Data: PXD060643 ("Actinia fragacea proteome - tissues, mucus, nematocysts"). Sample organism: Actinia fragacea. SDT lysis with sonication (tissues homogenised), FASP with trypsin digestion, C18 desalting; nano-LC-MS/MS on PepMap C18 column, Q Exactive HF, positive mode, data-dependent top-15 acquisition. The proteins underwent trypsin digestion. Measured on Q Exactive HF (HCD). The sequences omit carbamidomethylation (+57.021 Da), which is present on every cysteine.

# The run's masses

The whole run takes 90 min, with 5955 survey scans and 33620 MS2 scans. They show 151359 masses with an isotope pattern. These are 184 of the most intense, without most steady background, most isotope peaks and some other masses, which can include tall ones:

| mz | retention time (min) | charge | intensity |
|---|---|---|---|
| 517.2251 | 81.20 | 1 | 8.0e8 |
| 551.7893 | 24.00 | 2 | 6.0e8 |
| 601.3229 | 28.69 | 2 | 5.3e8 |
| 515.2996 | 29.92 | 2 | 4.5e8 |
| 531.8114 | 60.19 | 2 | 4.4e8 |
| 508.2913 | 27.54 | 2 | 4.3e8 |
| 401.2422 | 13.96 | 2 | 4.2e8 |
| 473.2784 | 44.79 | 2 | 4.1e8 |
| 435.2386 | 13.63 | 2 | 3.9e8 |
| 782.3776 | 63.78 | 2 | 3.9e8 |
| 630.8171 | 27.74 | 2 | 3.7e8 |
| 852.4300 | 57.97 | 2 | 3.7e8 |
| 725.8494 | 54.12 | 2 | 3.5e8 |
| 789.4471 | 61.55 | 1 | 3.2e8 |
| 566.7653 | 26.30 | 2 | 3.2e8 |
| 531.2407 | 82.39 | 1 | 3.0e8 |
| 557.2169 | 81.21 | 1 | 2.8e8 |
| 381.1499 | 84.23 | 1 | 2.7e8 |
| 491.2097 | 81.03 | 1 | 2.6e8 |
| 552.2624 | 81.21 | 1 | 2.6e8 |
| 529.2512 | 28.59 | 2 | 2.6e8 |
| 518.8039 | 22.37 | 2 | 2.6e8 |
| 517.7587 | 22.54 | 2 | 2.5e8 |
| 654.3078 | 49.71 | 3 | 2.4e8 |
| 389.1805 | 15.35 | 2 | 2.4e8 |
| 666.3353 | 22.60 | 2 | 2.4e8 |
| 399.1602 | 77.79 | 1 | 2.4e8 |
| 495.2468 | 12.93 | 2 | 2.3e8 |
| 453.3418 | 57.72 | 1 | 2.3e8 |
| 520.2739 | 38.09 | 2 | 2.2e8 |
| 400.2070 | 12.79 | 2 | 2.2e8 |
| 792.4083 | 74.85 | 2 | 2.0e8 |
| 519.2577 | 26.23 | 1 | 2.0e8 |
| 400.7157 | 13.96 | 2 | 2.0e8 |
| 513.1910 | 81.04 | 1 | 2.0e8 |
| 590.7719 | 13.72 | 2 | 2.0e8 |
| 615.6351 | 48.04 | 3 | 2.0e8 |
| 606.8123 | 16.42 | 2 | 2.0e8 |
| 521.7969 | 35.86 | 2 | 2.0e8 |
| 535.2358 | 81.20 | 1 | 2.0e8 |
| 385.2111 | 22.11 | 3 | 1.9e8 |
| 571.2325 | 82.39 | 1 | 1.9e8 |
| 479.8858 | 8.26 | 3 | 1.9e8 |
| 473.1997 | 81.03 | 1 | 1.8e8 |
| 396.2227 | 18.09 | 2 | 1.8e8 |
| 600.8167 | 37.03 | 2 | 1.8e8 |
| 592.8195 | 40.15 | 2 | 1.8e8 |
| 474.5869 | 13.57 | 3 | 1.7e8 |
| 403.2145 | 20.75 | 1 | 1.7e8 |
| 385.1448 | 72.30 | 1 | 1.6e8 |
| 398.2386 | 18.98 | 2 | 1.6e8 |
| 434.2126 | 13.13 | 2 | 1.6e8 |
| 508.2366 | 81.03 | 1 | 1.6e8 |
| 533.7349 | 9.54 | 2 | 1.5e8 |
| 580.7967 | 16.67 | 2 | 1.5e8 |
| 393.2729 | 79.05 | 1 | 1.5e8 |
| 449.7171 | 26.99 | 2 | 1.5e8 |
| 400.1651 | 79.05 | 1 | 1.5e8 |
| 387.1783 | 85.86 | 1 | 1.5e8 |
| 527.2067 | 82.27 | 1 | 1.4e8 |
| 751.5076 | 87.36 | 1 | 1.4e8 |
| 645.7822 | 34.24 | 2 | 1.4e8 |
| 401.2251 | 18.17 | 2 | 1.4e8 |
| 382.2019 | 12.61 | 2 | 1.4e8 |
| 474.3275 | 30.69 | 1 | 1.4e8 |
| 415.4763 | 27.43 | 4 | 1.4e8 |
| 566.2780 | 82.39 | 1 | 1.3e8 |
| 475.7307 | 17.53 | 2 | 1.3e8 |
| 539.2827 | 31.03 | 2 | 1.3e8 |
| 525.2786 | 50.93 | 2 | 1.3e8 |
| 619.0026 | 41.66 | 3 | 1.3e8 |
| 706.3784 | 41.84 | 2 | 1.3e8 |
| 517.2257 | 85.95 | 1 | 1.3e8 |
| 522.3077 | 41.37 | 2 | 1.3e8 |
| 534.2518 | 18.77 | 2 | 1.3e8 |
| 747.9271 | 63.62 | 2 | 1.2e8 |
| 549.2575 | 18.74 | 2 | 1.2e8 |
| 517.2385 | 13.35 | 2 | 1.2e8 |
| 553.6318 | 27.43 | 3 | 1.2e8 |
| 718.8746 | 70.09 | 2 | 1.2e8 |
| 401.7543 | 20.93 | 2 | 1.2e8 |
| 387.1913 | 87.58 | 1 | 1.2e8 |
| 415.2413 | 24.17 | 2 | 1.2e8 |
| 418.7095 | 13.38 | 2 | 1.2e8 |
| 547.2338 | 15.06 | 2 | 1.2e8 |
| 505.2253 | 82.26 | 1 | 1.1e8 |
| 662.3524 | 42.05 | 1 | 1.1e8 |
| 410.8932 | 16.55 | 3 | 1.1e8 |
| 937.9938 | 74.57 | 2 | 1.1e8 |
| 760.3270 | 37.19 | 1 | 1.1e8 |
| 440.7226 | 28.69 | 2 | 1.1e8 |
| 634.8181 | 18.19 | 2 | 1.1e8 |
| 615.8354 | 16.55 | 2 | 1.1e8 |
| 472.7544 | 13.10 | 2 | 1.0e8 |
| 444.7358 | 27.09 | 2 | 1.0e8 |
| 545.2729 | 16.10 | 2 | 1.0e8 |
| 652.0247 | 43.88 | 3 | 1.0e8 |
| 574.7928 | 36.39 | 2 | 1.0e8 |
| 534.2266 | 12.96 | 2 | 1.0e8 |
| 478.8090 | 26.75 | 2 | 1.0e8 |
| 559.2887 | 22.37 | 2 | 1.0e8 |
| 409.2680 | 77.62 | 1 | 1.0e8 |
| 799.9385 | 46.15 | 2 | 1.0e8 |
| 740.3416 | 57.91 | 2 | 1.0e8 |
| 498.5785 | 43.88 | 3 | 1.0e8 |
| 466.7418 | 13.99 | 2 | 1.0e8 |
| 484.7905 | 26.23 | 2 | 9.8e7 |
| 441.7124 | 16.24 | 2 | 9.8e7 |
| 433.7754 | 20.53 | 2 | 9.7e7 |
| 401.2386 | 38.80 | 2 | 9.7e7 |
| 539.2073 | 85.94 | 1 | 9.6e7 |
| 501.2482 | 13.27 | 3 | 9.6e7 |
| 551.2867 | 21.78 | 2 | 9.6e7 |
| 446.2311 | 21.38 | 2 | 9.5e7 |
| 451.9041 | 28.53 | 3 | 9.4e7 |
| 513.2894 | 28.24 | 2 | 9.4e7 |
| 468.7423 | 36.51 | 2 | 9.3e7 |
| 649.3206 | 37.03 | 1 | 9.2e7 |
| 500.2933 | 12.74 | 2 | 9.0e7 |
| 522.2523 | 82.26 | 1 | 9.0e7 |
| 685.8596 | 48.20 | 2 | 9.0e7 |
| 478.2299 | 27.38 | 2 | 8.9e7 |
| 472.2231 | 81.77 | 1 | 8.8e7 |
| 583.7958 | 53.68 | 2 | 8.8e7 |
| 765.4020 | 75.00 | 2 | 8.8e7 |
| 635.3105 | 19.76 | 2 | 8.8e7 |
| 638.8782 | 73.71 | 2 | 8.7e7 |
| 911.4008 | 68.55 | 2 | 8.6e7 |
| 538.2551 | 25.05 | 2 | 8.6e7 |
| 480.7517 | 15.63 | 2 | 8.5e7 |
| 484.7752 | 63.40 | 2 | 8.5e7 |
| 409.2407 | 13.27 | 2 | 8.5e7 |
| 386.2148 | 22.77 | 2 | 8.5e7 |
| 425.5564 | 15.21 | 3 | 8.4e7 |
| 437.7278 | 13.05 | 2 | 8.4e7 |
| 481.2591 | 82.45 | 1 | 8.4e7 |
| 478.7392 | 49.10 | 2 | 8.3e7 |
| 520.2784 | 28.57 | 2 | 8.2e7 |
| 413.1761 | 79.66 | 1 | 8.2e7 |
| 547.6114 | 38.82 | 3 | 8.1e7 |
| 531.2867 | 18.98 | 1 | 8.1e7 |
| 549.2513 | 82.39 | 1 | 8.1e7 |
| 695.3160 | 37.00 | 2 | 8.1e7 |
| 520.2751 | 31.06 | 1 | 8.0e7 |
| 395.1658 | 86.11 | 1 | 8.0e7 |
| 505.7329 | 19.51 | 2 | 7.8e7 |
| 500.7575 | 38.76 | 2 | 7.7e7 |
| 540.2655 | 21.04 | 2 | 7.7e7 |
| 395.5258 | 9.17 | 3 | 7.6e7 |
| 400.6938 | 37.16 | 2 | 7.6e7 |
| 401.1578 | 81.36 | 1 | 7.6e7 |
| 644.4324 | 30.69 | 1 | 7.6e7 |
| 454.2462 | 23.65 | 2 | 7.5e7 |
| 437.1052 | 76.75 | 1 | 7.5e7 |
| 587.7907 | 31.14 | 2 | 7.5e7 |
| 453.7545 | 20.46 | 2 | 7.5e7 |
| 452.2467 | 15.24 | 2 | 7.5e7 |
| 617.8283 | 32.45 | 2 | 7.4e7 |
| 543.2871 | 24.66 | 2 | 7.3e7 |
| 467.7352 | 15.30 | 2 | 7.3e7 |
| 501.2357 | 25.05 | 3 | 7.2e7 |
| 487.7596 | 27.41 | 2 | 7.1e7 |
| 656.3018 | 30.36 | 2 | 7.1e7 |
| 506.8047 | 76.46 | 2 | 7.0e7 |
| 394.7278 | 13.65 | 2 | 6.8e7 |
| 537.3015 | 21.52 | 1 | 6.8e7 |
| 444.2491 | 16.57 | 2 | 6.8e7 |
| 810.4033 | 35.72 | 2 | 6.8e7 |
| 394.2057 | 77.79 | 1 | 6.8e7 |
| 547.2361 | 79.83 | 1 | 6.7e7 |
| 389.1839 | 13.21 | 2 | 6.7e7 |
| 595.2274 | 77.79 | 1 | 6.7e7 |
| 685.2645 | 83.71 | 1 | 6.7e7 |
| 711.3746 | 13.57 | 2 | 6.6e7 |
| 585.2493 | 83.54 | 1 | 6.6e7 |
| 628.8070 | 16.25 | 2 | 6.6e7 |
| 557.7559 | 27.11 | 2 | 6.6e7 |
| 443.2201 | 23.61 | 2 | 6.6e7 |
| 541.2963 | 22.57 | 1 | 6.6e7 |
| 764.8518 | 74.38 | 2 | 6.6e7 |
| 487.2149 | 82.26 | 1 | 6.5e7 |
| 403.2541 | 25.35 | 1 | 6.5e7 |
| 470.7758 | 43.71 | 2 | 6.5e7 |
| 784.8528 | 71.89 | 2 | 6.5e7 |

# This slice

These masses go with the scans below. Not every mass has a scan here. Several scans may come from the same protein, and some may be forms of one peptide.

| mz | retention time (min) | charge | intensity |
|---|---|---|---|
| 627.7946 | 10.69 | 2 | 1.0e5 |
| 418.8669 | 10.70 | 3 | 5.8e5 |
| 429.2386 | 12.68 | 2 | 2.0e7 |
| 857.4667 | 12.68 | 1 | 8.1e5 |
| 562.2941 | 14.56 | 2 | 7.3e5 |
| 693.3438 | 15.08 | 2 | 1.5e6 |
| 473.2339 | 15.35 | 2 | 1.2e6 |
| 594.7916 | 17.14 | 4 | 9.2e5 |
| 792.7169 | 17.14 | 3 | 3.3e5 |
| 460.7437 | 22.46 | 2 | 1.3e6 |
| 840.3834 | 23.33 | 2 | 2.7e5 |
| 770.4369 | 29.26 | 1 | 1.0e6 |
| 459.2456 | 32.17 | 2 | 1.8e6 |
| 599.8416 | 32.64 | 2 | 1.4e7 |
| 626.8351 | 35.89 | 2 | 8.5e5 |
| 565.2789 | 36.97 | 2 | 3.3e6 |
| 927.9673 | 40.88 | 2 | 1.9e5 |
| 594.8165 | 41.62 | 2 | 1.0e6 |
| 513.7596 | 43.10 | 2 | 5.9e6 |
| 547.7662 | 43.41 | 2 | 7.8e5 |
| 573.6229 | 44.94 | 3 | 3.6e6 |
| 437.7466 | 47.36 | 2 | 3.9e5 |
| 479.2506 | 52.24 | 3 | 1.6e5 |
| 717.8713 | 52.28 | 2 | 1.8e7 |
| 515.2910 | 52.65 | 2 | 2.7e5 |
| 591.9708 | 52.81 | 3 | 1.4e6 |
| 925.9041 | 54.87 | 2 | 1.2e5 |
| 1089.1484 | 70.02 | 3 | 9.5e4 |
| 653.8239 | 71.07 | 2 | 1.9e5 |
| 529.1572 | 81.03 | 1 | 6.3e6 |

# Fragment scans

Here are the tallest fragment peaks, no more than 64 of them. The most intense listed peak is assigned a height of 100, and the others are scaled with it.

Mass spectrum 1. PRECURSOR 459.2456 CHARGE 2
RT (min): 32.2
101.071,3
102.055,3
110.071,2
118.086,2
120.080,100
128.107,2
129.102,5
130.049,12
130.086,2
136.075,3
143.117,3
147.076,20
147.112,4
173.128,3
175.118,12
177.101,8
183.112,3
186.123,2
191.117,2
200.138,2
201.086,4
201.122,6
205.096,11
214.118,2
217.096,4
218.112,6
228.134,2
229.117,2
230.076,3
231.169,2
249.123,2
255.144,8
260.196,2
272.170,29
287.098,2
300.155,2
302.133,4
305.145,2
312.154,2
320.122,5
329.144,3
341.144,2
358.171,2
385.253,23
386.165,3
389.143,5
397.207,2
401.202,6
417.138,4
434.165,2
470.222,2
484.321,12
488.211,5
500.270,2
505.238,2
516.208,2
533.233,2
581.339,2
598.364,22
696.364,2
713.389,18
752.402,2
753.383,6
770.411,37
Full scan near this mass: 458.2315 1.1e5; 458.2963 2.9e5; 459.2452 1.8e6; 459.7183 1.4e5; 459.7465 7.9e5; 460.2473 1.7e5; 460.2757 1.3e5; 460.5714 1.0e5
Ranking:
#1 FGDNVIPR	near certain
Protein: Ribose-phosphate pyrophosphokinase 4-like (LOC116308110, A0A6P8J9A0, Actinia tenebrosa)
Peak identities: imm(F) at 120.080; y7 at 770.411; y2 at 272.170; y3 at 385.253; y5 at 598.364; y6 at 713.389; y4 at 484.321; y1 at 175.118; b2 at 205.096; y2-NH3 at 255.144; a2 at 177.101; y7-NH3 at 753.383; b3 at 320.122; b4-NH3 at 417.138; int(DN) at 230.076; int(DNV) at 329.144; int(GDNV) at 386.165; b4 at 434.165; b5-NH3 at 516.208; int(GDN) at 287.098; a5 at 505.238; y5-NH3 at 581.339; int(NV-CO) at 186.123; int(NV) at 214.118; y7-H2O at 752.402; y6-NH3 at 696.364; b5 at 533.233

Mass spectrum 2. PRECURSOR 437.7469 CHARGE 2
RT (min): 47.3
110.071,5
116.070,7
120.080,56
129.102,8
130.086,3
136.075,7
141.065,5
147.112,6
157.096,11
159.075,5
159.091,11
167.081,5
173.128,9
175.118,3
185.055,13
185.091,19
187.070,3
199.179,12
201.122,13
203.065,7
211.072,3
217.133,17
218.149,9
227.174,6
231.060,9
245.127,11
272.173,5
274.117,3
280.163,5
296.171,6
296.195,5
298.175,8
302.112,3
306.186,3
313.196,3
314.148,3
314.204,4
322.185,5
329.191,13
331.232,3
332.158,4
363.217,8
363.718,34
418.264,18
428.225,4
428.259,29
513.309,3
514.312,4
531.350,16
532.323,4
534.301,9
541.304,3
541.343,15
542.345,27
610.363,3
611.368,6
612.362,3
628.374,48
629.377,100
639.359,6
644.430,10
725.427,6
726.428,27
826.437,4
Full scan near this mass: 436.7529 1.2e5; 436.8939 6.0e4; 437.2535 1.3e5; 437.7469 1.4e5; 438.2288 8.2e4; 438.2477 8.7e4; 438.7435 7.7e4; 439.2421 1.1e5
Ranking:
#1 DDLISLAK	very likely
Protein: Stereocilin-like (LOC116288759, A0A6P8HFT7, Actinia tenebrosa)
Peak identities: y4 at 418.264; y5 at 531.350; y2-NH3 at 201.122; y6 at 644.430; y2 at 218.149; b2 at 231.060; y1-H2O at 129.102; a2 at 203.065; y1 at 147.112; y3-NH3 at 314.204; y1-NH3 at 130.086; y3 at 331.232

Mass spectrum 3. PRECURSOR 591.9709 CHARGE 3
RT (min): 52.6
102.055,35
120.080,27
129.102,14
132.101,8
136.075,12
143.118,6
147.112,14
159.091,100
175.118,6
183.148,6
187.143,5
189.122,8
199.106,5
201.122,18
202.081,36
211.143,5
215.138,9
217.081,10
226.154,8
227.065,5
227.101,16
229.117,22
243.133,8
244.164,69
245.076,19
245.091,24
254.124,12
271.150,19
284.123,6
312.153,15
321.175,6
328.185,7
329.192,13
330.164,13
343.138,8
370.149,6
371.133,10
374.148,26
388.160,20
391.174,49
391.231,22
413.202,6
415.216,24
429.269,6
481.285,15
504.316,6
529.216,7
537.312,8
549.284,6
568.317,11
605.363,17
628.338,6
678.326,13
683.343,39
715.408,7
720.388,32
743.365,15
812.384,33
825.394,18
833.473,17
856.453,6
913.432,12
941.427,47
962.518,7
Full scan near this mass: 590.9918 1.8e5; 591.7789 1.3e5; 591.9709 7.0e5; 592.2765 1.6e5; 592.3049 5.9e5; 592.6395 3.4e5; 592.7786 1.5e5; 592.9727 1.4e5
Ranking:
#1 NRPLSDEELDTLFPK	near certain
Protein: Splicing factor 3B subunit 1 (LOC116293217, A0A6P8HJB8, Actinia tenebrosa)
Peak identities: y2 at 244.164; b8 at 941.427; b6 at 683.343; imm(E) at 102.055; b7 at 812.384; y6 at 720.388; imm(F) at 120.080; y3 at 391.231; b2 at 271.150; y5 at 605.363; y7 at 833.473; b4 at 481.285; int(LDT-H2O) at 312.153; y1 at 147.112; y1-H2O at 129.102; int(LDT) at 330.164; a8 at 913.432; b2-NH3 at 254.124; b5 at 568.317; y2-H2O at 226.154; y8 at 962.518; y4 at 504.316; int(PLSD) at 413.202

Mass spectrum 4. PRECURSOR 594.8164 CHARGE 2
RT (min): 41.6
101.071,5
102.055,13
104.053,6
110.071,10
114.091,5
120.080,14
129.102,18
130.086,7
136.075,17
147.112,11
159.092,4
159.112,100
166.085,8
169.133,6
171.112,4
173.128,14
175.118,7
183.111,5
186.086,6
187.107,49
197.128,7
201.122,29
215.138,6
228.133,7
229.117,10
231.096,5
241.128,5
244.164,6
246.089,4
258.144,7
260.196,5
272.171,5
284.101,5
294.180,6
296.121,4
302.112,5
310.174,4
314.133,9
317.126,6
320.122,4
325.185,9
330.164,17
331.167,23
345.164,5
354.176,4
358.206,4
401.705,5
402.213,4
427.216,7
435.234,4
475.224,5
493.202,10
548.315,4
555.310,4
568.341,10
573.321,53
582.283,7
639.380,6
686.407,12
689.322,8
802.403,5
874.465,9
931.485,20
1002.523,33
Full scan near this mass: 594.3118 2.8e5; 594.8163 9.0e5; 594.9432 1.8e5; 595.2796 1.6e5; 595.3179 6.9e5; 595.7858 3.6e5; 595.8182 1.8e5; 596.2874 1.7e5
Ranking:
#1 SVAGGMLPSELK	near certain
Protein: Stereocilin-like (LOC116288759, A0A6P8HFT7, Actinia tenebrosa)
Peak identities: a2 at 159.112; y5 at 573.321; b2 at 187.107; y10 at 1002.523; y9 at 931.485; y1-H2O at 129.102; int(SEL) at 330.164; imm(E) at 102.055; y6 at 686.407; y1 at 147.112; y8 at 874.465; int(PSE) at 314.133; b3 at 258.144; y1-NH3 at 130.086; int(LPSE) at 427.216; int(VAG) at 228.133; int(AGGM) at 317.126; int(AGG) at 186.086; imm(M) at 104.053; y2 at 260.196; int(PSE-H2O) at 296.121; y5-H2O at 555.310; b5-H2O at 354.176; int(GGM) at 246.089; int(VA) at 171.112

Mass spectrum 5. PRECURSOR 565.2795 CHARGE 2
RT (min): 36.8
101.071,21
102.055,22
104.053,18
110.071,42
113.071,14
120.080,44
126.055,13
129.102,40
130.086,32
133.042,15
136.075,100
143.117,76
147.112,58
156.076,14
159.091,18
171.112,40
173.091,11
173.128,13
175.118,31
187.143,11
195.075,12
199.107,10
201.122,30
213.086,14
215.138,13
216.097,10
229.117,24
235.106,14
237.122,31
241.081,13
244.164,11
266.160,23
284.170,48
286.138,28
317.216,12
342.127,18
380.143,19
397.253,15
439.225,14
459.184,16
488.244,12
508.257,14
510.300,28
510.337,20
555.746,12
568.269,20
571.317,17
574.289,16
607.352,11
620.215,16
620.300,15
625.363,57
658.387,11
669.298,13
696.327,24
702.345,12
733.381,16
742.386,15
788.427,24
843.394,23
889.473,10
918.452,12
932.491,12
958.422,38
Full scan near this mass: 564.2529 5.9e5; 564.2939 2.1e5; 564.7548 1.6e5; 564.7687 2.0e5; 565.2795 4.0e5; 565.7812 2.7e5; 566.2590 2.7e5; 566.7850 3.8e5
Ranking:
#1 [Gln->pyro-Glu]-QETYDLIHK	near certain
Protein: Uncharacterized protein LOC116302668 (LOC116302668, A0A6P8IM20, Actinia tenebrosa)
Peak identities: imm(Y) at 136.075; y1 at 147.112; y5 at 625.363; y2 at 284.170; imm(H) at 110.071; y1-H2O at 129.102; y1-NH3 at 130.086; y6 at 788.427; y2-H2O at 266.160; imm(E) at 102.055; imm(Q) at 101.071; y4 at 510.337; int(TYD) at 380.143; b3 at 342.127; b5 at 620.215; y3 at 397.253; a2 at 213.086; b2 at 241.081; y5-H2O at 607.352; y7 at 889.473

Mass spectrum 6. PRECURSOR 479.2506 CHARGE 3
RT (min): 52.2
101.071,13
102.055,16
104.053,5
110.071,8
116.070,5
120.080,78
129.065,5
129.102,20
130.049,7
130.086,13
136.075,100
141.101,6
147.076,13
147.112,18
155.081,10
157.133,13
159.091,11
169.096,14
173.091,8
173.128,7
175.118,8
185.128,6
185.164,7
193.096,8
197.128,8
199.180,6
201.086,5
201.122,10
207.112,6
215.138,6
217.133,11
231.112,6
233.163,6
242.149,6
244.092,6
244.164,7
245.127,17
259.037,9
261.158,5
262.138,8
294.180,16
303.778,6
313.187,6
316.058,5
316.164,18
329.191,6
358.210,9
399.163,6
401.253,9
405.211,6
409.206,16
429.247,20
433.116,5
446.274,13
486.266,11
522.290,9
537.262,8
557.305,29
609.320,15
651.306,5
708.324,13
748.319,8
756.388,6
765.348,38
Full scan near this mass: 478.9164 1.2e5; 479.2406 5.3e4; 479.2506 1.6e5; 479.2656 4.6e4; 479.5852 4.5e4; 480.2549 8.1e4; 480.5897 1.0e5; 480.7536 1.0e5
Ranking:
#1 APFLQIGGNNEFK isolated at M+1	near certain
Protein: Uncharacterized protein LOC116302668 (LOC116302668, A0A6P8IM20, Actinia tenebrosa)
Peak identities: imm(F) at 120.080; y7 at 765.348; b5 at 557.305; y1-H2O at 129.102; b4 at 429.247; b3 at 316.164; y1 at 147.112; y2 at 294.180; imm(E) at 102.055; b2 at 169.096; imm(Q) at 101.071; y6 at 708.324; y1-NH3 at 130.086; int(PFLQ) at 486.266; a4 at 401.253; int(PFL) at 358.210; y7-NH3 at 748.319; y4 at 537.262; a2 at 141.101; y3-H2O at 405.211; y5 at 651.306

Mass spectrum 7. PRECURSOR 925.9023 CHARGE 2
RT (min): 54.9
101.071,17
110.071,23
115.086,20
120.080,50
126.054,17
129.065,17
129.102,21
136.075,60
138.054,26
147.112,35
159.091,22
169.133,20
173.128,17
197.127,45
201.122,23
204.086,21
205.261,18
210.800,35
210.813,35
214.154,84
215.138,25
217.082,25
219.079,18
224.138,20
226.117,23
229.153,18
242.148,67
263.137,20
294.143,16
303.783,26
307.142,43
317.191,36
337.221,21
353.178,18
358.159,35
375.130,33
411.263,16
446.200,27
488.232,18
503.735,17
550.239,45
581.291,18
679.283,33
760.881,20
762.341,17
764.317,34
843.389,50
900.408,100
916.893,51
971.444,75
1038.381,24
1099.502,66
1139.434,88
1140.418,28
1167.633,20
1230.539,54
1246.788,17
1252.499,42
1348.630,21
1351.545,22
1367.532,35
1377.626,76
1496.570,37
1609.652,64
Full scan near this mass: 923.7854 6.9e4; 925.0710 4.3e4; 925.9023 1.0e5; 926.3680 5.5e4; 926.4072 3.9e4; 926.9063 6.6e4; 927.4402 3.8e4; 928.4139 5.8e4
Ranking:
#1 QIIEDITDEDEGWCK	near certain
Protein: CD2-associated protein-like (LOC116306658, A0A6P8IYL2, Actinia tenebrosa)
Peak identities: y9 at 1139.434; a2 at 214.154; b2 at 242.148; y13 at 1609.652; p-H2O^2 at 916.893; y4 at 550.239; y2 at 307.142; y10 at 1252.499; y12 at 1496.570; y11 at 1367.532; int(IED) at 358.159; y1 at 147.112; y5 at 679.283; y8 at 1038.381; imm(W) at 159.091; y1-H2O at 129.102; b3-H2O at 337.221; b2-H2O at 224.138; b5-H2O at 581.291; a1 at 101.071

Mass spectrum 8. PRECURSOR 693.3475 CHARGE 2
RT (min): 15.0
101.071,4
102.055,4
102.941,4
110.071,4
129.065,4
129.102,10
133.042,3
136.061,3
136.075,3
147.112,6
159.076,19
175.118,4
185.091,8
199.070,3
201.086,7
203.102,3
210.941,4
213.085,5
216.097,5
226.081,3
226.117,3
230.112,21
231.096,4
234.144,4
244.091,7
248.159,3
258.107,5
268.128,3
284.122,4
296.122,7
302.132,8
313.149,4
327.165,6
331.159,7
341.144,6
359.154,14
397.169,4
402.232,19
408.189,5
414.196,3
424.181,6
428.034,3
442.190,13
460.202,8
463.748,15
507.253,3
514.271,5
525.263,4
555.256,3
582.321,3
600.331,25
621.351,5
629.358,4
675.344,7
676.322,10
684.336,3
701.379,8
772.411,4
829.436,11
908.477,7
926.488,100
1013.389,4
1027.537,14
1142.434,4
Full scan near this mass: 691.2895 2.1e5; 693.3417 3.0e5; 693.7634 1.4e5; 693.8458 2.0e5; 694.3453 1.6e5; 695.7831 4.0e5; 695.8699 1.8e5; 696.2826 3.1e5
Ranking:
#1 TGAETPGATPTPASK	near certain
Protein: Splicing factor 3B subunit 1 (LOC116293217, A0A6P8HJB8, Actinia tenebrosa)
Peak identities: y10 at 926.488; y6 at 600.331; b3 at 230.112; b2 at 159.076; y4 at 402.232; y10^2 at 463.748; y11 at 1027.537; b4 at 359.154; b5-H2O at 442.190; y9 at 829.436; y1-H2O at 129.102; y7 at 701.379; b5 at 460.202; int(AET) at 302.132; y10-H2O at 908.477; a4 at 331.159; int(AE) at 201.086; b4-H2O at 341.144; y1 at 147.112; int(TPGA) at 327.165; int(GAE) at 258.107; y11^2 at 514.271; int(ET-H2O) at 213.085; y2 at 234.144; int(AET-H2O) at 284.122; int(GA) at 129.065; int(PGATPT) at 525.263; imm(E) at 102.055; int(ET) at 231.096; y8 at 772.411; int(GA-CO) at 101.071; y6-H2O at 582.321; p-H2O^2 at 684.336; int(PGA) at 226.117; int(ET-CO) at 203.102

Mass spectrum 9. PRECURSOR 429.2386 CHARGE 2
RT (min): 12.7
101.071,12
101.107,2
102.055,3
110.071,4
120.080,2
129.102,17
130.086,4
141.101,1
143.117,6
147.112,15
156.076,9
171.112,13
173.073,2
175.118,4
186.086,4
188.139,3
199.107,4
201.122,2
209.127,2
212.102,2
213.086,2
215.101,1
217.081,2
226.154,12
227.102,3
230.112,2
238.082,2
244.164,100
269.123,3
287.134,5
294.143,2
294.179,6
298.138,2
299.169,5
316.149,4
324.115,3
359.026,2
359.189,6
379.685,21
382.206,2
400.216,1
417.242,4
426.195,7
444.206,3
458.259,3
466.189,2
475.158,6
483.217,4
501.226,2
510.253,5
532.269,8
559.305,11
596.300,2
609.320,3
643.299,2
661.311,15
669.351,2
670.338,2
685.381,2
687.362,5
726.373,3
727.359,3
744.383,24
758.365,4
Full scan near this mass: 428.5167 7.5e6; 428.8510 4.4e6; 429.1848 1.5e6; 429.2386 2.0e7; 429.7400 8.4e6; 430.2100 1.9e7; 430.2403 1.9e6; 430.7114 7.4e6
Ranking:
#1 AVQTVDPK	near certain
Protein: Pre-mRNA-splicing factor SYF1-like (LOC116304949, A0A6P8IXF7, Actinia tenebrosa)
Peak identities: y2 at 244.164; y1-H2O at 129.102; y1 at 147.112; b2 at 171.112; imm(Q) at 101.071; y2-H2O at 226.154; y5 at 559.305; a2 at 143.117; y3 at 359.189; b3 at 299.169; y6 at 687.362; int(TVD) at 316.149; y1-NH3 at 130.086; y4 at 458.259; int(QTVD) at 444.206; imm(K) at 101.107; y6-NH3 at 670.338; int(DP) at 213.086; b6-H2O at 596.300; int(TVD-H2O) at 298.138; int(QT-H2O) at 212.102; int(TV) at 201.122; b4-H2O at 382.206; y6-H2O at 669.351; int(QT) at 230.112; int(VD) at 215.101; b4 at 400.216

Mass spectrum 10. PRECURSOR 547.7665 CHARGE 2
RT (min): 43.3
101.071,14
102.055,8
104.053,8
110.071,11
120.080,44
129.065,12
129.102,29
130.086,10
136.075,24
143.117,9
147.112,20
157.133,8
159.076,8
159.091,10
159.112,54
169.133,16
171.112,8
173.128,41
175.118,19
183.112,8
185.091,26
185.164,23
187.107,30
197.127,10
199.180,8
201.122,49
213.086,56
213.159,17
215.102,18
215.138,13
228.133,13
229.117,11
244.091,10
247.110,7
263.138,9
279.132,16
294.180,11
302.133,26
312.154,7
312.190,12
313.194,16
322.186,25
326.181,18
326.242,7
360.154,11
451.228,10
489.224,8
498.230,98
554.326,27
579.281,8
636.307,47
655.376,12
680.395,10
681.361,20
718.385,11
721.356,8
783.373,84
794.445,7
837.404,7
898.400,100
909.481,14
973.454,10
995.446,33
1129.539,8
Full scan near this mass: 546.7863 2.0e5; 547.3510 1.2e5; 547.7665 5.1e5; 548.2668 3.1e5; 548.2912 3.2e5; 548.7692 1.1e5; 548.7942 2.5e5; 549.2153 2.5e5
Ranking:
#1 VPDFGQEFR	near certain
Protein: Serine O-succinyltransferase-like isoform X2 (LOC116290115, A0A6P8HK44, Actinia tenebrosa)
Peak identities: y7 at 898.400; y8^2 at 498.230; y6 at 783.373; y5 at 636.307; imm(F) at 120.080; y8 at 995.446; y2 at 322.186; y1 at 175.118; a2 at 169.133; imm(Q) at 101.071; int(PDF) at 360.154; b2 at 197.127; y3 at 451.228; imm(E) at 102.055; y4 at 579.281; y8-H2O^2 at 489.224; b3 at 312.154

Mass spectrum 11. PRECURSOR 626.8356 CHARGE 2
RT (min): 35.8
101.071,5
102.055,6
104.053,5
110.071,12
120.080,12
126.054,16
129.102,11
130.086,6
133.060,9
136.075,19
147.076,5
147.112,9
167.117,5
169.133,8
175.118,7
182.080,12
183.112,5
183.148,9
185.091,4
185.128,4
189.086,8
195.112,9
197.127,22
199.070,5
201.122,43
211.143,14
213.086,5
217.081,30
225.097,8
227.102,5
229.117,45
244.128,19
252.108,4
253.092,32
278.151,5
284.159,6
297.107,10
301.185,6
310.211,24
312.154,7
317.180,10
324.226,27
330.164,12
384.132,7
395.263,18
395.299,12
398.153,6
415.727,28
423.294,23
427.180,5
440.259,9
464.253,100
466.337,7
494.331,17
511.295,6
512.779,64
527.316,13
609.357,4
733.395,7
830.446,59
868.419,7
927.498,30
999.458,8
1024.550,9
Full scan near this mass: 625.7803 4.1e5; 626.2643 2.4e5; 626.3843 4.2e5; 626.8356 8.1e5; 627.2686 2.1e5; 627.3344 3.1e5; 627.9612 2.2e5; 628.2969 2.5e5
Ranking:
#1 LDPPPGYQPIR	near certain
Protein: Splicing factor 3B subunit 1 (LOC116293217, A0A6P8HJB8, Actinia tenebrosa)
Peak identities: y8^2 at 464.253; y9^2 at 512.779; y7 at 830.446; b2 at 229.117; a2 at 201.122; y8 at 927.498; y7^2 at 415.727; imm(Y) at 136.075; int(PI) at 211.143; y9 at 1024.550; int(PP) at 195.112; int(PI-CO) at 183.148; y1 at 175.118; y6 at 733.395; b8 at 868.419; int(DP) at 213.086; int(PP-CO) at 167.117; imm(Q) at 101.071; int(DP-CO) at 185.091

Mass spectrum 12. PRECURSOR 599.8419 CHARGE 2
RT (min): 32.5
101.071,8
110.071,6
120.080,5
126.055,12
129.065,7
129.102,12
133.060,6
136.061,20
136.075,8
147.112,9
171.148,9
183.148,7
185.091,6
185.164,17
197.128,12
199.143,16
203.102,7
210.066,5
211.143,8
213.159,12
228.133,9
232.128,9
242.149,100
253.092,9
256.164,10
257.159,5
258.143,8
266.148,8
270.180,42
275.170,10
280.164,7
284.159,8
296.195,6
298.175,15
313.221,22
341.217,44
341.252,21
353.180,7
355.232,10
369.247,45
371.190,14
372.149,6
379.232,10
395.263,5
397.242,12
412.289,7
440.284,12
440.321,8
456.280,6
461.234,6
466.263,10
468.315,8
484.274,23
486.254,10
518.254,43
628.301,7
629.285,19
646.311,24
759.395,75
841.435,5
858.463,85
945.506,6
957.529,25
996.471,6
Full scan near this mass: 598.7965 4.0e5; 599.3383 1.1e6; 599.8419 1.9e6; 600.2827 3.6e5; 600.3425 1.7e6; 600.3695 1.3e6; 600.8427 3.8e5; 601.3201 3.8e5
Ranking:
#1 GALVVLQGGEQK	likely
Peak identities: b3 at 242.149; y8 at 858.463; y7 at 759.395; b4 at 341.217; y5 at 518.254; y9 at 957.529; y6 at 646.311; a4 at 313.221; y6-NH3 at 629.285; int(LV-CO) at 185.164; int(VV) at 199.143; int(LV) at 213.159; y1-H2O at 129.102; b5 at 440.284; y2 at 275.170; int(VV-CO) at 171.148; y1 at 147.112; y2-NH3 at 258.143; a2 at 101.071; y6-H2O at 628.301; b2 at 129.065; a5 at 412.289; y4 at 461.234; int(QGGE) at 372.149; y8-NH3 at 841.435; y2-H2O at 257.159

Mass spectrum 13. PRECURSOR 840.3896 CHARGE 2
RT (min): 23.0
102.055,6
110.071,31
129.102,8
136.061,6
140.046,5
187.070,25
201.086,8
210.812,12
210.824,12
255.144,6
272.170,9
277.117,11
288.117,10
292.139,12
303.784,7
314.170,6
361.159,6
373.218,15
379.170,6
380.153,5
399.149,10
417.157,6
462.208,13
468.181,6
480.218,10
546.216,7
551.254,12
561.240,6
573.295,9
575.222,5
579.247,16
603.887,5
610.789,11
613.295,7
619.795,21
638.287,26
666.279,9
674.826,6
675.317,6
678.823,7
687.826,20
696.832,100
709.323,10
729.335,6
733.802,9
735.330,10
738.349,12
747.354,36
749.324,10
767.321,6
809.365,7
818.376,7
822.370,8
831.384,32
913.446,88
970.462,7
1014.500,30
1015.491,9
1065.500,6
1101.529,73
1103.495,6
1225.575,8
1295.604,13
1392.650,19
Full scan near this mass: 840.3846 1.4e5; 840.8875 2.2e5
Ranking:
#1 GETPGHSTPGWAETPR	near certain
Protein: Splicing factor 3B subunit 1 (LOC116293217, A0A6P8HJB8, Actinia tenebrosa)
Peak identities: y13^2 at 696.832; y8 at 913.446; y10 at 1101.529; y14^2 at 747.354; p-H2O^2 at 831.384; imm(H) at 110.071; y9 at 1014.500; a7 at 638.287; b2 at 187.070; y11^2 at 619.795; y13-H2O^2 at 687.826; y13 at 1392.650; b6 at 579.247; y3 at 373.218; y12 at 1295.604; y14-H2O^2 at 738.349; int(PGH) at 292.139; a6 at 551.254; y11-H2O^2 at 610.789; int(PGHST) at 480.218; b3 at 288.117; b7 at 666.279; y2 at 272.170; y5 at 573.295; int(AE) at 201.086; b8 at 767.321; y2-NH3 at 255.144; b6-H2O at 561.240; int(PGHS) at 379.170; imm(E) at 102.055

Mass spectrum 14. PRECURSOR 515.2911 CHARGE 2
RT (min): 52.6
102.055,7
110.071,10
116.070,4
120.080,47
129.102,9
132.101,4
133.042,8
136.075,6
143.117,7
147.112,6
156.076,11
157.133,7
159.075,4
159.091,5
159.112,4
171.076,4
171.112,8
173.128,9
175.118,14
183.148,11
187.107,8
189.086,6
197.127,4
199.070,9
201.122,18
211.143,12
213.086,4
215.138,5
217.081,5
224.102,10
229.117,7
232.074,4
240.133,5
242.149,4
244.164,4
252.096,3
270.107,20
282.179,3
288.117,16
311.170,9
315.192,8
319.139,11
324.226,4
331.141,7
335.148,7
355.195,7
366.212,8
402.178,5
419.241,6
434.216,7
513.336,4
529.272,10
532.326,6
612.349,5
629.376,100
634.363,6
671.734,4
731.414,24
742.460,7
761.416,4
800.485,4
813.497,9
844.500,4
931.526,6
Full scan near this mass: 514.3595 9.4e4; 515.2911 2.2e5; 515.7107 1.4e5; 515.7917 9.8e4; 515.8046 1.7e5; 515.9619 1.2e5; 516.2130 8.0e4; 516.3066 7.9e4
Ranking:
#1 ESAIPLLMR	near certain
Protein: Ribose-phosphate pyrophosphokinase 4-like (LOC116308110, A0A6P8J9A0, Actinia tenebrosa)
Peak identities: y5 at 629.376; b3-H2O at 270.107; b3 at 288.117; y1 at 175.118; b2-H2O at 199.070; y7 at 813.497; y5^2 at 315.192; a1 at 102.055; y6 at 742.460; a2 at 189.086; y4 at 532.326; y3 at 419.241; b2 at 217.081; y5-NH3 at 612.349; int(IPL) at 324.226; int(AIP) at 282.179

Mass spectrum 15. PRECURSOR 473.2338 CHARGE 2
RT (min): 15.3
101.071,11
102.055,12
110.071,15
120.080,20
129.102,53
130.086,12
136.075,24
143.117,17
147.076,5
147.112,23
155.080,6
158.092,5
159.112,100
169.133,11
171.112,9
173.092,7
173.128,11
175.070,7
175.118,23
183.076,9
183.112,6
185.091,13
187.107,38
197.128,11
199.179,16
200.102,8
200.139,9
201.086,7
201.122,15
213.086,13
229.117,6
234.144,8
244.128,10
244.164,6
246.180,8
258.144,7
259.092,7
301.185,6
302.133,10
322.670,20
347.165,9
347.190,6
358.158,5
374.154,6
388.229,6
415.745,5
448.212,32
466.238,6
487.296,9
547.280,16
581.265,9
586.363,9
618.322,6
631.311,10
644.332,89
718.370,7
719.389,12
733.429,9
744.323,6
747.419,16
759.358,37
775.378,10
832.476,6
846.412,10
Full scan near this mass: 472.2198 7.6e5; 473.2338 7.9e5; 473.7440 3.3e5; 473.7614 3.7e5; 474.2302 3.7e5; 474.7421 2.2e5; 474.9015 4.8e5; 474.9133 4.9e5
Ranking:
#1 SVDPVTGDR	very likely
Protein: Adenylate kinase 8-like (LOC116297731, A0A6P8I9Q3, Actinia tenebrosa)
Peak identities: a2 at 159.112; y6 at 644.332; b2 at 187.107; y7 at 759.358; y4 at 448.212; y1 at 175.118; y6^2 at 322.670; y5 at 547.280; int(VT) at 201.122; int(DP-CO) at 185.091; int(DP) at 213.086; int(PV-CO) at 169.133; int(VT-CO) at 173.128; int(PV) at 197.128; b3 at 302.133; y3 at 347.165; int(VTG) at 258.144; int(VT-H2O) at 183.112; y1-NH3 at 158.092

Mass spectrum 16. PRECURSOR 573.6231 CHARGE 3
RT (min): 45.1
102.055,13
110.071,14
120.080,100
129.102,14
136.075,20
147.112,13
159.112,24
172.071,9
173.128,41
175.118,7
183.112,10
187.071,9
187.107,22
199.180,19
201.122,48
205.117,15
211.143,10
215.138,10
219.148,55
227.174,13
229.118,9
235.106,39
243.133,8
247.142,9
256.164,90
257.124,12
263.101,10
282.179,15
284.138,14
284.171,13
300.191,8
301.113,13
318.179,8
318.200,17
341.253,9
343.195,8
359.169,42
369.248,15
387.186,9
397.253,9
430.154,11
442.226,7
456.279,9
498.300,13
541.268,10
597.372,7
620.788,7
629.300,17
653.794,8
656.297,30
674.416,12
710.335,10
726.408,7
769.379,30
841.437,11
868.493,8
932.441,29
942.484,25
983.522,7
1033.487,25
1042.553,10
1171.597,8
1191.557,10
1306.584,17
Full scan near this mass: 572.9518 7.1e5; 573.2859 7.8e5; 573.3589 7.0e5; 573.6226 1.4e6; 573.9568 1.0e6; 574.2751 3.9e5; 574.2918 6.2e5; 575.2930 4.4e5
Ranking:
#1 VTVLDENDNVPQFTK	likely
Protein: LOW QUALITY PROTEIN: cadherin-23-like (LOC116298385, A0A6P8IB87, Actinia tenebrosa), if the peptide is right
Peak identities: imm(F) at 120.080; b2 at 201.122; a2 at 173.128; y11 at 1306.584; b3-H2O at 282.179; y1-H2O at 129.102; y1 at 147.112; imm(E) at 102.055; y10 at 1191.557; y12^2 at 710.335; b2-H2O at 183.112; y11^2 at 653.794; b3 at 300.191

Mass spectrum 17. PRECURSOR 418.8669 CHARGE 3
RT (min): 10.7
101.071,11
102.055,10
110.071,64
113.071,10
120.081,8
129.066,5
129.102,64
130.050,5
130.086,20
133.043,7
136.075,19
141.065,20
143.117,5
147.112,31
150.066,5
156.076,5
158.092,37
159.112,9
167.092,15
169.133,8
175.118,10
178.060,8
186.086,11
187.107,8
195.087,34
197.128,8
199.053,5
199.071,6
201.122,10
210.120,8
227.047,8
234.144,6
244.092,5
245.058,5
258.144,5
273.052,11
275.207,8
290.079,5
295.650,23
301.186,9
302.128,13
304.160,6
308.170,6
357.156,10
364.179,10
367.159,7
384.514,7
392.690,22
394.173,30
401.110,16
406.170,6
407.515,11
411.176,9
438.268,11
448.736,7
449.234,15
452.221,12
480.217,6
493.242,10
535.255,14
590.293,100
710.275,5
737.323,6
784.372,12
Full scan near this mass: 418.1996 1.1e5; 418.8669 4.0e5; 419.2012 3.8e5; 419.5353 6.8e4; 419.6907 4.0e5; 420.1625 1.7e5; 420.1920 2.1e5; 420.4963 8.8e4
Ranking:
#1 NAGDIGHPVCSK	near certain
Protein: Uncharacterized protein LOC116308701 (LOC116308701, A0A6P8J5P9, Actinia tenebrosa)
Peak identities: y5 at 590.293; y1-H2O at 129.102; imm(H) at 110.071; a2 at 158.092; int(GH) at 195.087; y1 at 147.112; y3 at 394.173; y5^2 at 295.650; y7^2 at 392.690; y1-NH3 at 130.086; y8^2 at 449.234; int(GH-CO) at 167.092; y10^2 at 535.255; y7 at 784.372; int(AG-CO) at 101.071; b2 at 186.086; y4 at 493.242; y6^2 at 364.179; int(PVC) at 357.156; int(PV) at 197.128; int(PV-CO) at 169.133; imm(C(cam)) at 133.043; y2 at 234.144; int(IGH) at 308.170; int(AG) at 129.066; int(AGD) at 244.092

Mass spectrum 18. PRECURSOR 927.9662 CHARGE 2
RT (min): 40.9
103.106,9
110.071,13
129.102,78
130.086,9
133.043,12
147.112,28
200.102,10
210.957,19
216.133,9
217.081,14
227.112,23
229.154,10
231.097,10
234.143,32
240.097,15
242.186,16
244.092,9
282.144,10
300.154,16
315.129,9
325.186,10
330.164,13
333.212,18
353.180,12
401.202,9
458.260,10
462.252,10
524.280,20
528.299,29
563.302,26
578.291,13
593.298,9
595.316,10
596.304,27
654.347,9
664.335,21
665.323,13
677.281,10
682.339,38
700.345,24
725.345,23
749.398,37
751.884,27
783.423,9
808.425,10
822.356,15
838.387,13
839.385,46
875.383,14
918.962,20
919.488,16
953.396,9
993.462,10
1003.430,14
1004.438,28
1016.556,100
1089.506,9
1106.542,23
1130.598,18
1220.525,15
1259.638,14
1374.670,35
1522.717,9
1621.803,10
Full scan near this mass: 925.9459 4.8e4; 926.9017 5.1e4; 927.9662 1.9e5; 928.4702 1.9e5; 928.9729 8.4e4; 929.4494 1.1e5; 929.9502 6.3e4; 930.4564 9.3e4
Ranking:
#1 [Gln->pyro-Glu]-QQIKDENPGISVTEVSK	very likely
Protein: FACT complex subunit SSRP1 (LOC116293980, A0A6P8HQF6, Actinia tenebrosa)
Peak identities: y10 at 1016.556; y1-H2O at 129.102; b7 at 839.385; y7 at 749.398; y13 at 1374.670; y2 at 234.143; y1 at 147.112; b5 at 596.304; y14^2 at 751.884; y5 at 563.302; b6 at 725.345; b10 at 1106.542; p-H2O^2 at 918.962; y11 at 1130.598; y3 at 333.212; int(IK) at 242.186; b2 at 240.097; b7-NH3 at 822.356; y12 at 1259.638; int(VTE) at 330.164; b5-H2O at 578.291; b3 at 353.180; a3 at 325.186; int(TE) at 231.097; b9 at 993.462; b15 at 1621.803; y4 at 462.252; y15^2 at 808.425; y1-NH3 at 130.086; int(EN) at 244.092; b14 at 1522.717; y2-H2O at 216.133; b10-NH3 at 1089.506

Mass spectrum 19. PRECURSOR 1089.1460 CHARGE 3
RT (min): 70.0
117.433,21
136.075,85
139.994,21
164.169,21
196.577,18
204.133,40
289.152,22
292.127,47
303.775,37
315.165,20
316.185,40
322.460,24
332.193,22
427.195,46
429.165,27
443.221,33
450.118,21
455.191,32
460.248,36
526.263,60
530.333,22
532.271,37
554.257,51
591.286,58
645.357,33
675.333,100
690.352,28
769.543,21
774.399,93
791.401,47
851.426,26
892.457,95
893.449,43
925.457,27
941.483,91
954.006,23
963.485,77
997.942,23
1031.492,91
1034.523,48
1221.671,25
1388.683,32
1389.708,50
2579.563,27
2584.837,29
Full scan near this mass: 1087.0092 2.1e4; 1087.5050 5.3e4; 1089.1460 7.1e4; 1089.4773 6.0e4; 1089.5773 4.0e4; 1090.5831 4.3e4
Ranking:
#1 YAGYVPSIAAN[Deamidated]ELEEDDDDYAATSIMQQGK	likely
#2 YAGYVPSIAANELEEDDDDYAATSIMQQGK isolated at M+1	long shot
Protein: Splicing factor 3B subunit 1 (LOC116293217, A0A6P8HJB8, Actinia tenebrosa)
Peak identities (first sequence): y8 at 892.457; imm(Y) at 136.075; y9 at 963.485; a5 at 526.263; y5 at 591.286; b5 at 554.257; y10 at 1034.523; b3 at 292.127; y7 at 791.401; a4 at 427.195; y2 at 204.133; y4 at 460.248; y4-NH3 at 443.221; b4 at 455.191; b8 at 851.426; y3 at 332.193; y3-NH3 at 315.165

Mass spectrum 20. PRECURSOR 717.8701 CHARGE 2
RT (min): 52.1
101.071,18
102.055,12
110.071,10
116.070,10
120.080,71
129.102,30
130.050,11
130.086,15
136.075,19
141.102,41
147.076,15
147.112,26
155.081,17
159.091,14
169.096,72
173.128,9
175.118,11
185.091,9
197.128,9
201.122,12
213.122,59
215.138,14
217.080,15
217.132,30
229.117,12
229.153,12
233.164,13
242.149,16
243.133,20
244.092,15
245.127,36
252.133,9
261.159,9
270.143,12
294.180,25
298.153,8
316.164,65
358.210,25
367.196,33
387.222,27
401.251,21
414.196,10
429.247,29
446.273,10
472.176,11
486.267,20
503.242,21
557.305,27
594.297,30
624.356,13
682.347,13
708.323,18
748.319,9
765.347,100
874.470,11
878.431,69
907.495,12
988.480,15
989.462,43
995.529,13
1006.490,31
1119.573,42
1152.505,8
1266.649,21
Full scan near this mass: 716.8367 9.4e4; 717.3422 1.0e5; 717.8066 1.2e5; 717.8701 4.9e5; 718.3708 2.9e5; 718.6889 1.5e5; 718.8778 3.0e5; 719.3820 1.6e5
Ranking:
#1 APFLQIGGNNEFK	near certain
Protein: Uncharacterized protein LOC116302668 (LOC116302668, A0A6P8IM20, Actinia tenebrosa)
Peak identities: y7 at 765.347; b2 at 169.096; imm(F) at 120.080; y8 at 878.431; b3 at 316.164; y9-NH3 at 989.462; y10 at 1119.573; a2 at 141.102; int(PF) at 245.127; y9 at 1006.490; int(PF-CO) at 217.132; y1-H2O at 129.102; b4 at 429.247; b5 at 557.305; y1 at 147.112; y2 at 294.180; int(PFL) at 358.210; a4 at 401.251; y11 at 1266.649; int(PFLQ) at 486.267; imm(Q) at 101.071; y6 at 708.323; int(LQ) at 242.149; y1-NH3 at 130.086; y9-H2O at 988.480; int(NE) at 244.092; y12^2 at 682.347; int(FL-CO) at 233.164; imm(E) at 102.055; int(FL) at 261.159; y7-NH3 at 748.319; b3-H2O at 298.153

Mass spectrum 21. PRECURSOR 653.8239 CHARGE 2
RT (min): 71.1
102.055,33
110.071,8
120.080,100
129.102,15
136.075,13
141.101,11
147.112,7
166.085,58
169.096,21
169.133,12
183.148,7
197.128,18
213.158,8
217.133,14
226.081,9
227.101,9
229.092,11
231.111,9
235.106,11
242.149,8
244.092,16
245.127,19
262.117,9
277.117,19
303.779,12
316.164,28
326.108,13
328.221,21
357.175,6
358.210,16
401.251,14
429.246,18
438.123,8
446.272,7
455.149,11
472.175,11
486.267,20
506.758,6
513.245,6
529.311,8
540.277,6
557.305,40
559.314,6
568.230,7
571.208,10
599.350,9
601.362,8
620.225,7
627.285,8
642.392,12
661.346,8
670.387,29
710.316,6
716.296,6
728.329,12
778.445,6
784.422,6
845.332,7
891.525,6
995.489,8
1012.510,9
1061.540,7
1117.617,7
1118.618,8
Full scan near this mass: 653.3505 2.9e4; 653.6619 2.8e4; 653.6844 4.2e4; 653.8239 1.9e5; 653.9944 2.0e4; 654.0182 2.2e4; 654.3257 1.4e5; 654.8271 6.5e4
Against scan 20, the neutral mass is about 128.09 Da lighter. The peaks in common include that scan's b2, b3, b4 and b5. Shifted by that mass: that scan's y2 to 166.085 (y1 here).
Ranking:
#1 APFLQIGGNNEF	near certain
Protein: Uncharacterized protein LOC116302668 (LOC116302668, A0A6P8IM20, Actinia tenebrosa)
Peak identities: imm(F) at 120.080; y1 at 166.085; b5 at 557.305; imm(E) at 102.055; b6 at 670.387; b3 at 316.164; b2 at 169.096; int(PFLQ) at 486.267; int(PF) at 245.127; y2-H2O at 277.117; b4 at 429.246; int(NE) at 244.092; int(PFL) at 358.210; a4 at 401.251; int(PF-CO) at 217.133; a6 at 642.392; int(NN) at 229.092; a2 at 141.101; int(NE-H2O) at 226.081; int(PFLQI) at 599.350; b10 at 1012.510; int(LQ) at 242.149; b10-NH3 at 995.489; a5 at 529.311; y6-NH3 at 620.225; b5-NH3 at 540.277; b8 at 784.422

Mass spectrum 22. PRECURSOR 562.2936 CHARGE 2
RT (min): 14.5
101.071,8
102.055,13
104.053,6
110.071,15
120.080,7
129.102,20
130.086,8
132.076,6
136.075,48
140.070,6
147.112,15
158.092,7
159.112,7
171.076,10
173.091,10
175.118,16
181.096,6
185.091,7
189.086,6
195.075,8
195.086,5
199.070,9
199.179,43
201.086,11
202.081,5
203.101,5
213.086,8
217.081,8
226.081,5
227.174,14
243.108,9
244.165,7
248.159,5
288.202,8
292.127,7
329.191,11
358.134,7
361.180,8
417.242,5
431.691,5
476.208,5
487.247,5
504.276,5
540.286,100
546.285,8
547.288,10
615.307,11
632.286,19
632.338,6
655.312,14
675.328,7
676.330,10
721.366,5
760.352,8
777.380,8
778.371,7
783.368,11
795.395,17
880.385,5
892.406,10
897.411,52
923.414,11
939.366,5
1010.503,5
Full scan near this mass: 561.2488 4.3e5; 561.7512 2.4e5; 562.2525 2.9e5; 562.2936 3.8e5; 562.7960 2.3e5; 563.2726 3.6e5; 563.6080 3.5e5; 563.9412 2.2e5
Ranking:
#1 IINQDPNPGR	near certain
Protein: Uncharacterized protein LOC116299719 (LOC116299719, A0A6P8IDH9, Actinia tenebrosa)
Peak identities: y5 at 540.286; y8 at 897.411; a2 at 199.179; b7 at 795.395; y1 at 175.118; y6 at 655.312; b2 at 227.174; y7 at 783.368; y3 at 329.191; int(NQ) at 243.108; int(DP) at 213.086; imm(Q) at 101.071; b7-H2O at 777.380; int(NQD) at 358.134; y1-NH3 at 158.092; b7-NH3 at 778.371; int(DP-CO) at 185.091; y9 at 1010.503; y8-NH3 at 880.385

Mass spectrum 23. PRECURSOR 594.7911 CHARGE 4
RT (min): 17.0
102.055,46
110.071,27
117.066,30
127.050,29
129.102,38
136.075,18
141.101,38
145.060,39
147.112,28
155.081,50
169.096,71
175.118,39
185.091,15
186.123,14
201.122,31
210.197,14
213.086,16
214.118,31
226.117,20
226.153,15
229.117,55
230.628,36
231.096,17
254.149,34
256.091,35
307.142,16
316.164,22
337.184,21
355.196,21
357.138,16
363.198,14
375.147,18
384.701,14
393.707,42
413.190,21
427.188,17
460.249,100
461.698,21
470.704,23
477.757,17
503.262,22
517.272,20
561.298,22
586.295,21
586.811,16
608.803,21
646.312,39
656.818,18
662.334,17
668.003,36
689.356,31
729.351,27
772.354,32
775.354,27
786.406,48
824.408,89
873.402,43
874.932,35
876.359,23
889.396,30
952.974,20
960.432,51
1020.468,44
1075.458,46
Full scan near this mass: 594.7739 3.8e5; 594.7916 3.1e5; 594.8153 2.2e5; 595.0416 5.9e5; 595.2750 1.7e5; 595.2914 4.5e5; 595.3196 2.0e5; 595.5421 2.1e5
Ranking:
#1 GSETPGVTPHRPGSETPGATPSTR	near certain
Protein: Splicing factor 3B subunit 1 (LOC116293217, A0A6P8HJB8, Actinia tenebrosa)
Peak identities: y4 at 460.249; y16^2 at 824.408; y8 at 786.406; imm(E) at 102.055; y8^2 at 393.707; y1 at 175.118; b2 at 145.060; y20^3 at 668.003; y4^2 at 230.628; y17^2 at 874.932; b3-H2O at 256.091; int(PGV) at 254.149; y7 at 689.356; a2 at 117.066; b2-H2O at 127.050; imm(H) at 110.071; y5 at 561.298; b12^2 at 608.803; int(TPGV) at 355.196; y19^2 at 952.974; int(PGA) at 226.117; b4 at 375.147; b4-H2O at 357.138; y3 at 363.198; y8-H2O^2 at 384.701

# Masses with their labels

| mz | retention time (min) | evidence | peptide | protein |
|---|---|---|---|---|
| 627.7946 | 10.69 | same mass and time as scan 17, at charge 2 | NAGDIGHPVCSK | Uncharacterized protein LOC116308701 (A0A6P8J5P9) |
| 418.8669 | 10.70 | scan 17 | NAGDIGHPVCSK | Uncharacterized protein LOC116308701 (A0A6P8J5P9) |
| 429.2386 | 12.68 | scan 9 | AVQTVDPK | Pre-mRNA-splicing factor SYF1-like (A0A6P8IXF7) |
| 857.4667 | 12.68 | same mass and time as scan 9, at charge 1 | AVQTVDPK | Pre-mRNA-splicing factor SYF1-like (A0A6P8IXF7) |
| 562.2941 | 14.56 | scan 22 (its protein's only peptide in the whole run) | IINQDPNPGR | Uncharacterized protein LOC116299719 (A0A6P8IDH9) (rests on one peptide) |
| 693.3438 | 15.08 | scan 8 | TGAETPGATPTPASK | Splicing factor 3B subunit 1 (A0A6P8HJB8) |
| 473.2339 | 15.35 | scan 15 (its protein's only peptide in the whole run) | SVDPVTGDR | Adenylate kinase 8-like (A0A6P8I9Q3) (rests on one peptide) |
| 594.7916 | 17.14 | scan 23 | GSETPGVTPHRPGSETPGATPSTR | Splicing factor 3B subunit 1 (A0A6P8HJB8) |
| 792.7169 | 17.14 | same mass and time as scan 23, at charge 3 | GSETPGVTPHRPGSETPGATPSTR | Splicing factor 3B subunit 1 (A0A6P8HJB8) |
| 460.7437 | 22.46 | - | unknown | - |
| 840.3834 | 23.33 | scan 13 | GETPGHSTPGWAETPR | Splicing factor 3B subunit 1 (A0A6P8HJB8) |
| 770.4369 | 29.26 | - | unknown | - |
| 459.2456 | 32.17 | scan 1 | FGDNVIPR | Ribose-phosphate pyrophosphokinase 4-like (A0A6P8J9A0) |
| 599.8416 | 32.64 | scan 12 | GALVVLQGGEQK (uncertain) | - |
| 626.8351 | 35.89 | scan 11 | LDPPPGYQPIR | Splicing factor 3B subunit 1 (A0A6P8HJB8) |
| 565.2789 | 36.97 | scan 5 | [Gln->pyro-Glu]-QETYDLIHK | Uncharacterized protein LOC116302668 (A0A6P8IM20) |
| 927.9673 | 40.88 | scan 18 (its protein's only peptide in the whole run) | [Gln->pyro-Glu]-QQIKDENPGISVTEVSK | FACT complex subunit SSRP1 (A0A6P8HQF6) (rests on one peptide) |
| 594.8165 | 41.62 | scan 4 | SVAGGMLPSELK | Stereocilin-like (A0A6P8HFT7) |
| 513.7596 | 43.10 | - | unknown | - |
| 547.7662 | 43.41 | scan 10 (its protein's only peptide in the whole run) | VPDFGQEFR | Serine O-succinyltransferase-like isoform X2 (A0A6P8HK44) (rests on one peptide) |
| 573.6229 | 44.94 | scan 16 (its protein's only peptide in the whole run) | VTVLDENDNVPQFTK (uncertain) | LOW QUALITY PROTEIN: cadherin-23-like (A0A6P8IB87), if the peptide is right (rests on one peptide) |
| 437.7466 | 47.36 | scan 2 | DDLISLAK | Stereocilin-like (A0A6P8HFT7) |
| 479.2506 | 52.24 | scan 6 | APFLQIGGNNEFK isolated at M+1 | Uncharacterized protein LOC116302668 (A0A6P8IM20) |
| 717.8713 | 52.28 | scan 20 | APFLQIGGNNEFK | Uncharacterized protein LOC116302668 (A0A6P8IM20) |
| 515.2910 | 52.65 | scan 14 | ESAIPLLMR | Ribose-phosphate pyrophosphokinase 4-like (A0A6P8J9A0) |
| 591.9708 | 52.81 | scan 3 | NRPLSDEELDTLFPK | Splicing factor 3B subunit 1 (A0A6P8HJB8) |
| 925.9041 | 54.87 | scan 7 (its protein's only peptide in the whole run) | QIIEDITDEDEGWCK | CD2-associated protein-like (A0A6P8IYL2) (rests on one peptide) |
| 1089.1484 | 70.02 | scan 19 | YAGYVPSIAAN[Deamidated]ELEEDDDDYAATSIMQQGK (uncertain) | Splicing factor 3B subunit 1 (A0A6P8HJB8) |
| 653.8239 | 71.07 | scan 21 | APFLQIGGNNEF | Uncharacterized protein LOC116302668 (A0A6P8IM20) |
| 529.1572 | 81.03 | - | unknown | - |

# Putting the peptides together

- Scans 1 and 14: 2 peptides of Ribose-phosphate pyrophosphokinase 4-like (LOC116308110, A0A6P8J9A0, Actinia tenebrosa). These scans cover residues 178-185 and 187-195 of its 346 residues.
- Scans 2 and 4: 2 peptides of Stereocilin-like (LOC116288759, A0A6P8HFT7, Actinia tenebrosa). These scans cover residues 385-396 and 439-446 of its 1145 residues.
- Scans 3, 8, 11, 13, 19 and 23: 6 peptides of Splicing factor 3B subunit 1 (LOC116293217, A0A6P8HJB8, Actinia tenebrosa). These scans cover residues 57-86, 245-268, 313-328, 332-346, 410-424 and 430-440 of its 1318 residues.
- Scans 5, 6, 20 and 21: 3 peptides of Uncharacterized protein LOC116302668 (LOC116302668, A0A6P8IM20, Actinia tenebrosa). These scans cover residues 167-179 and 257-265 of its 382 residues.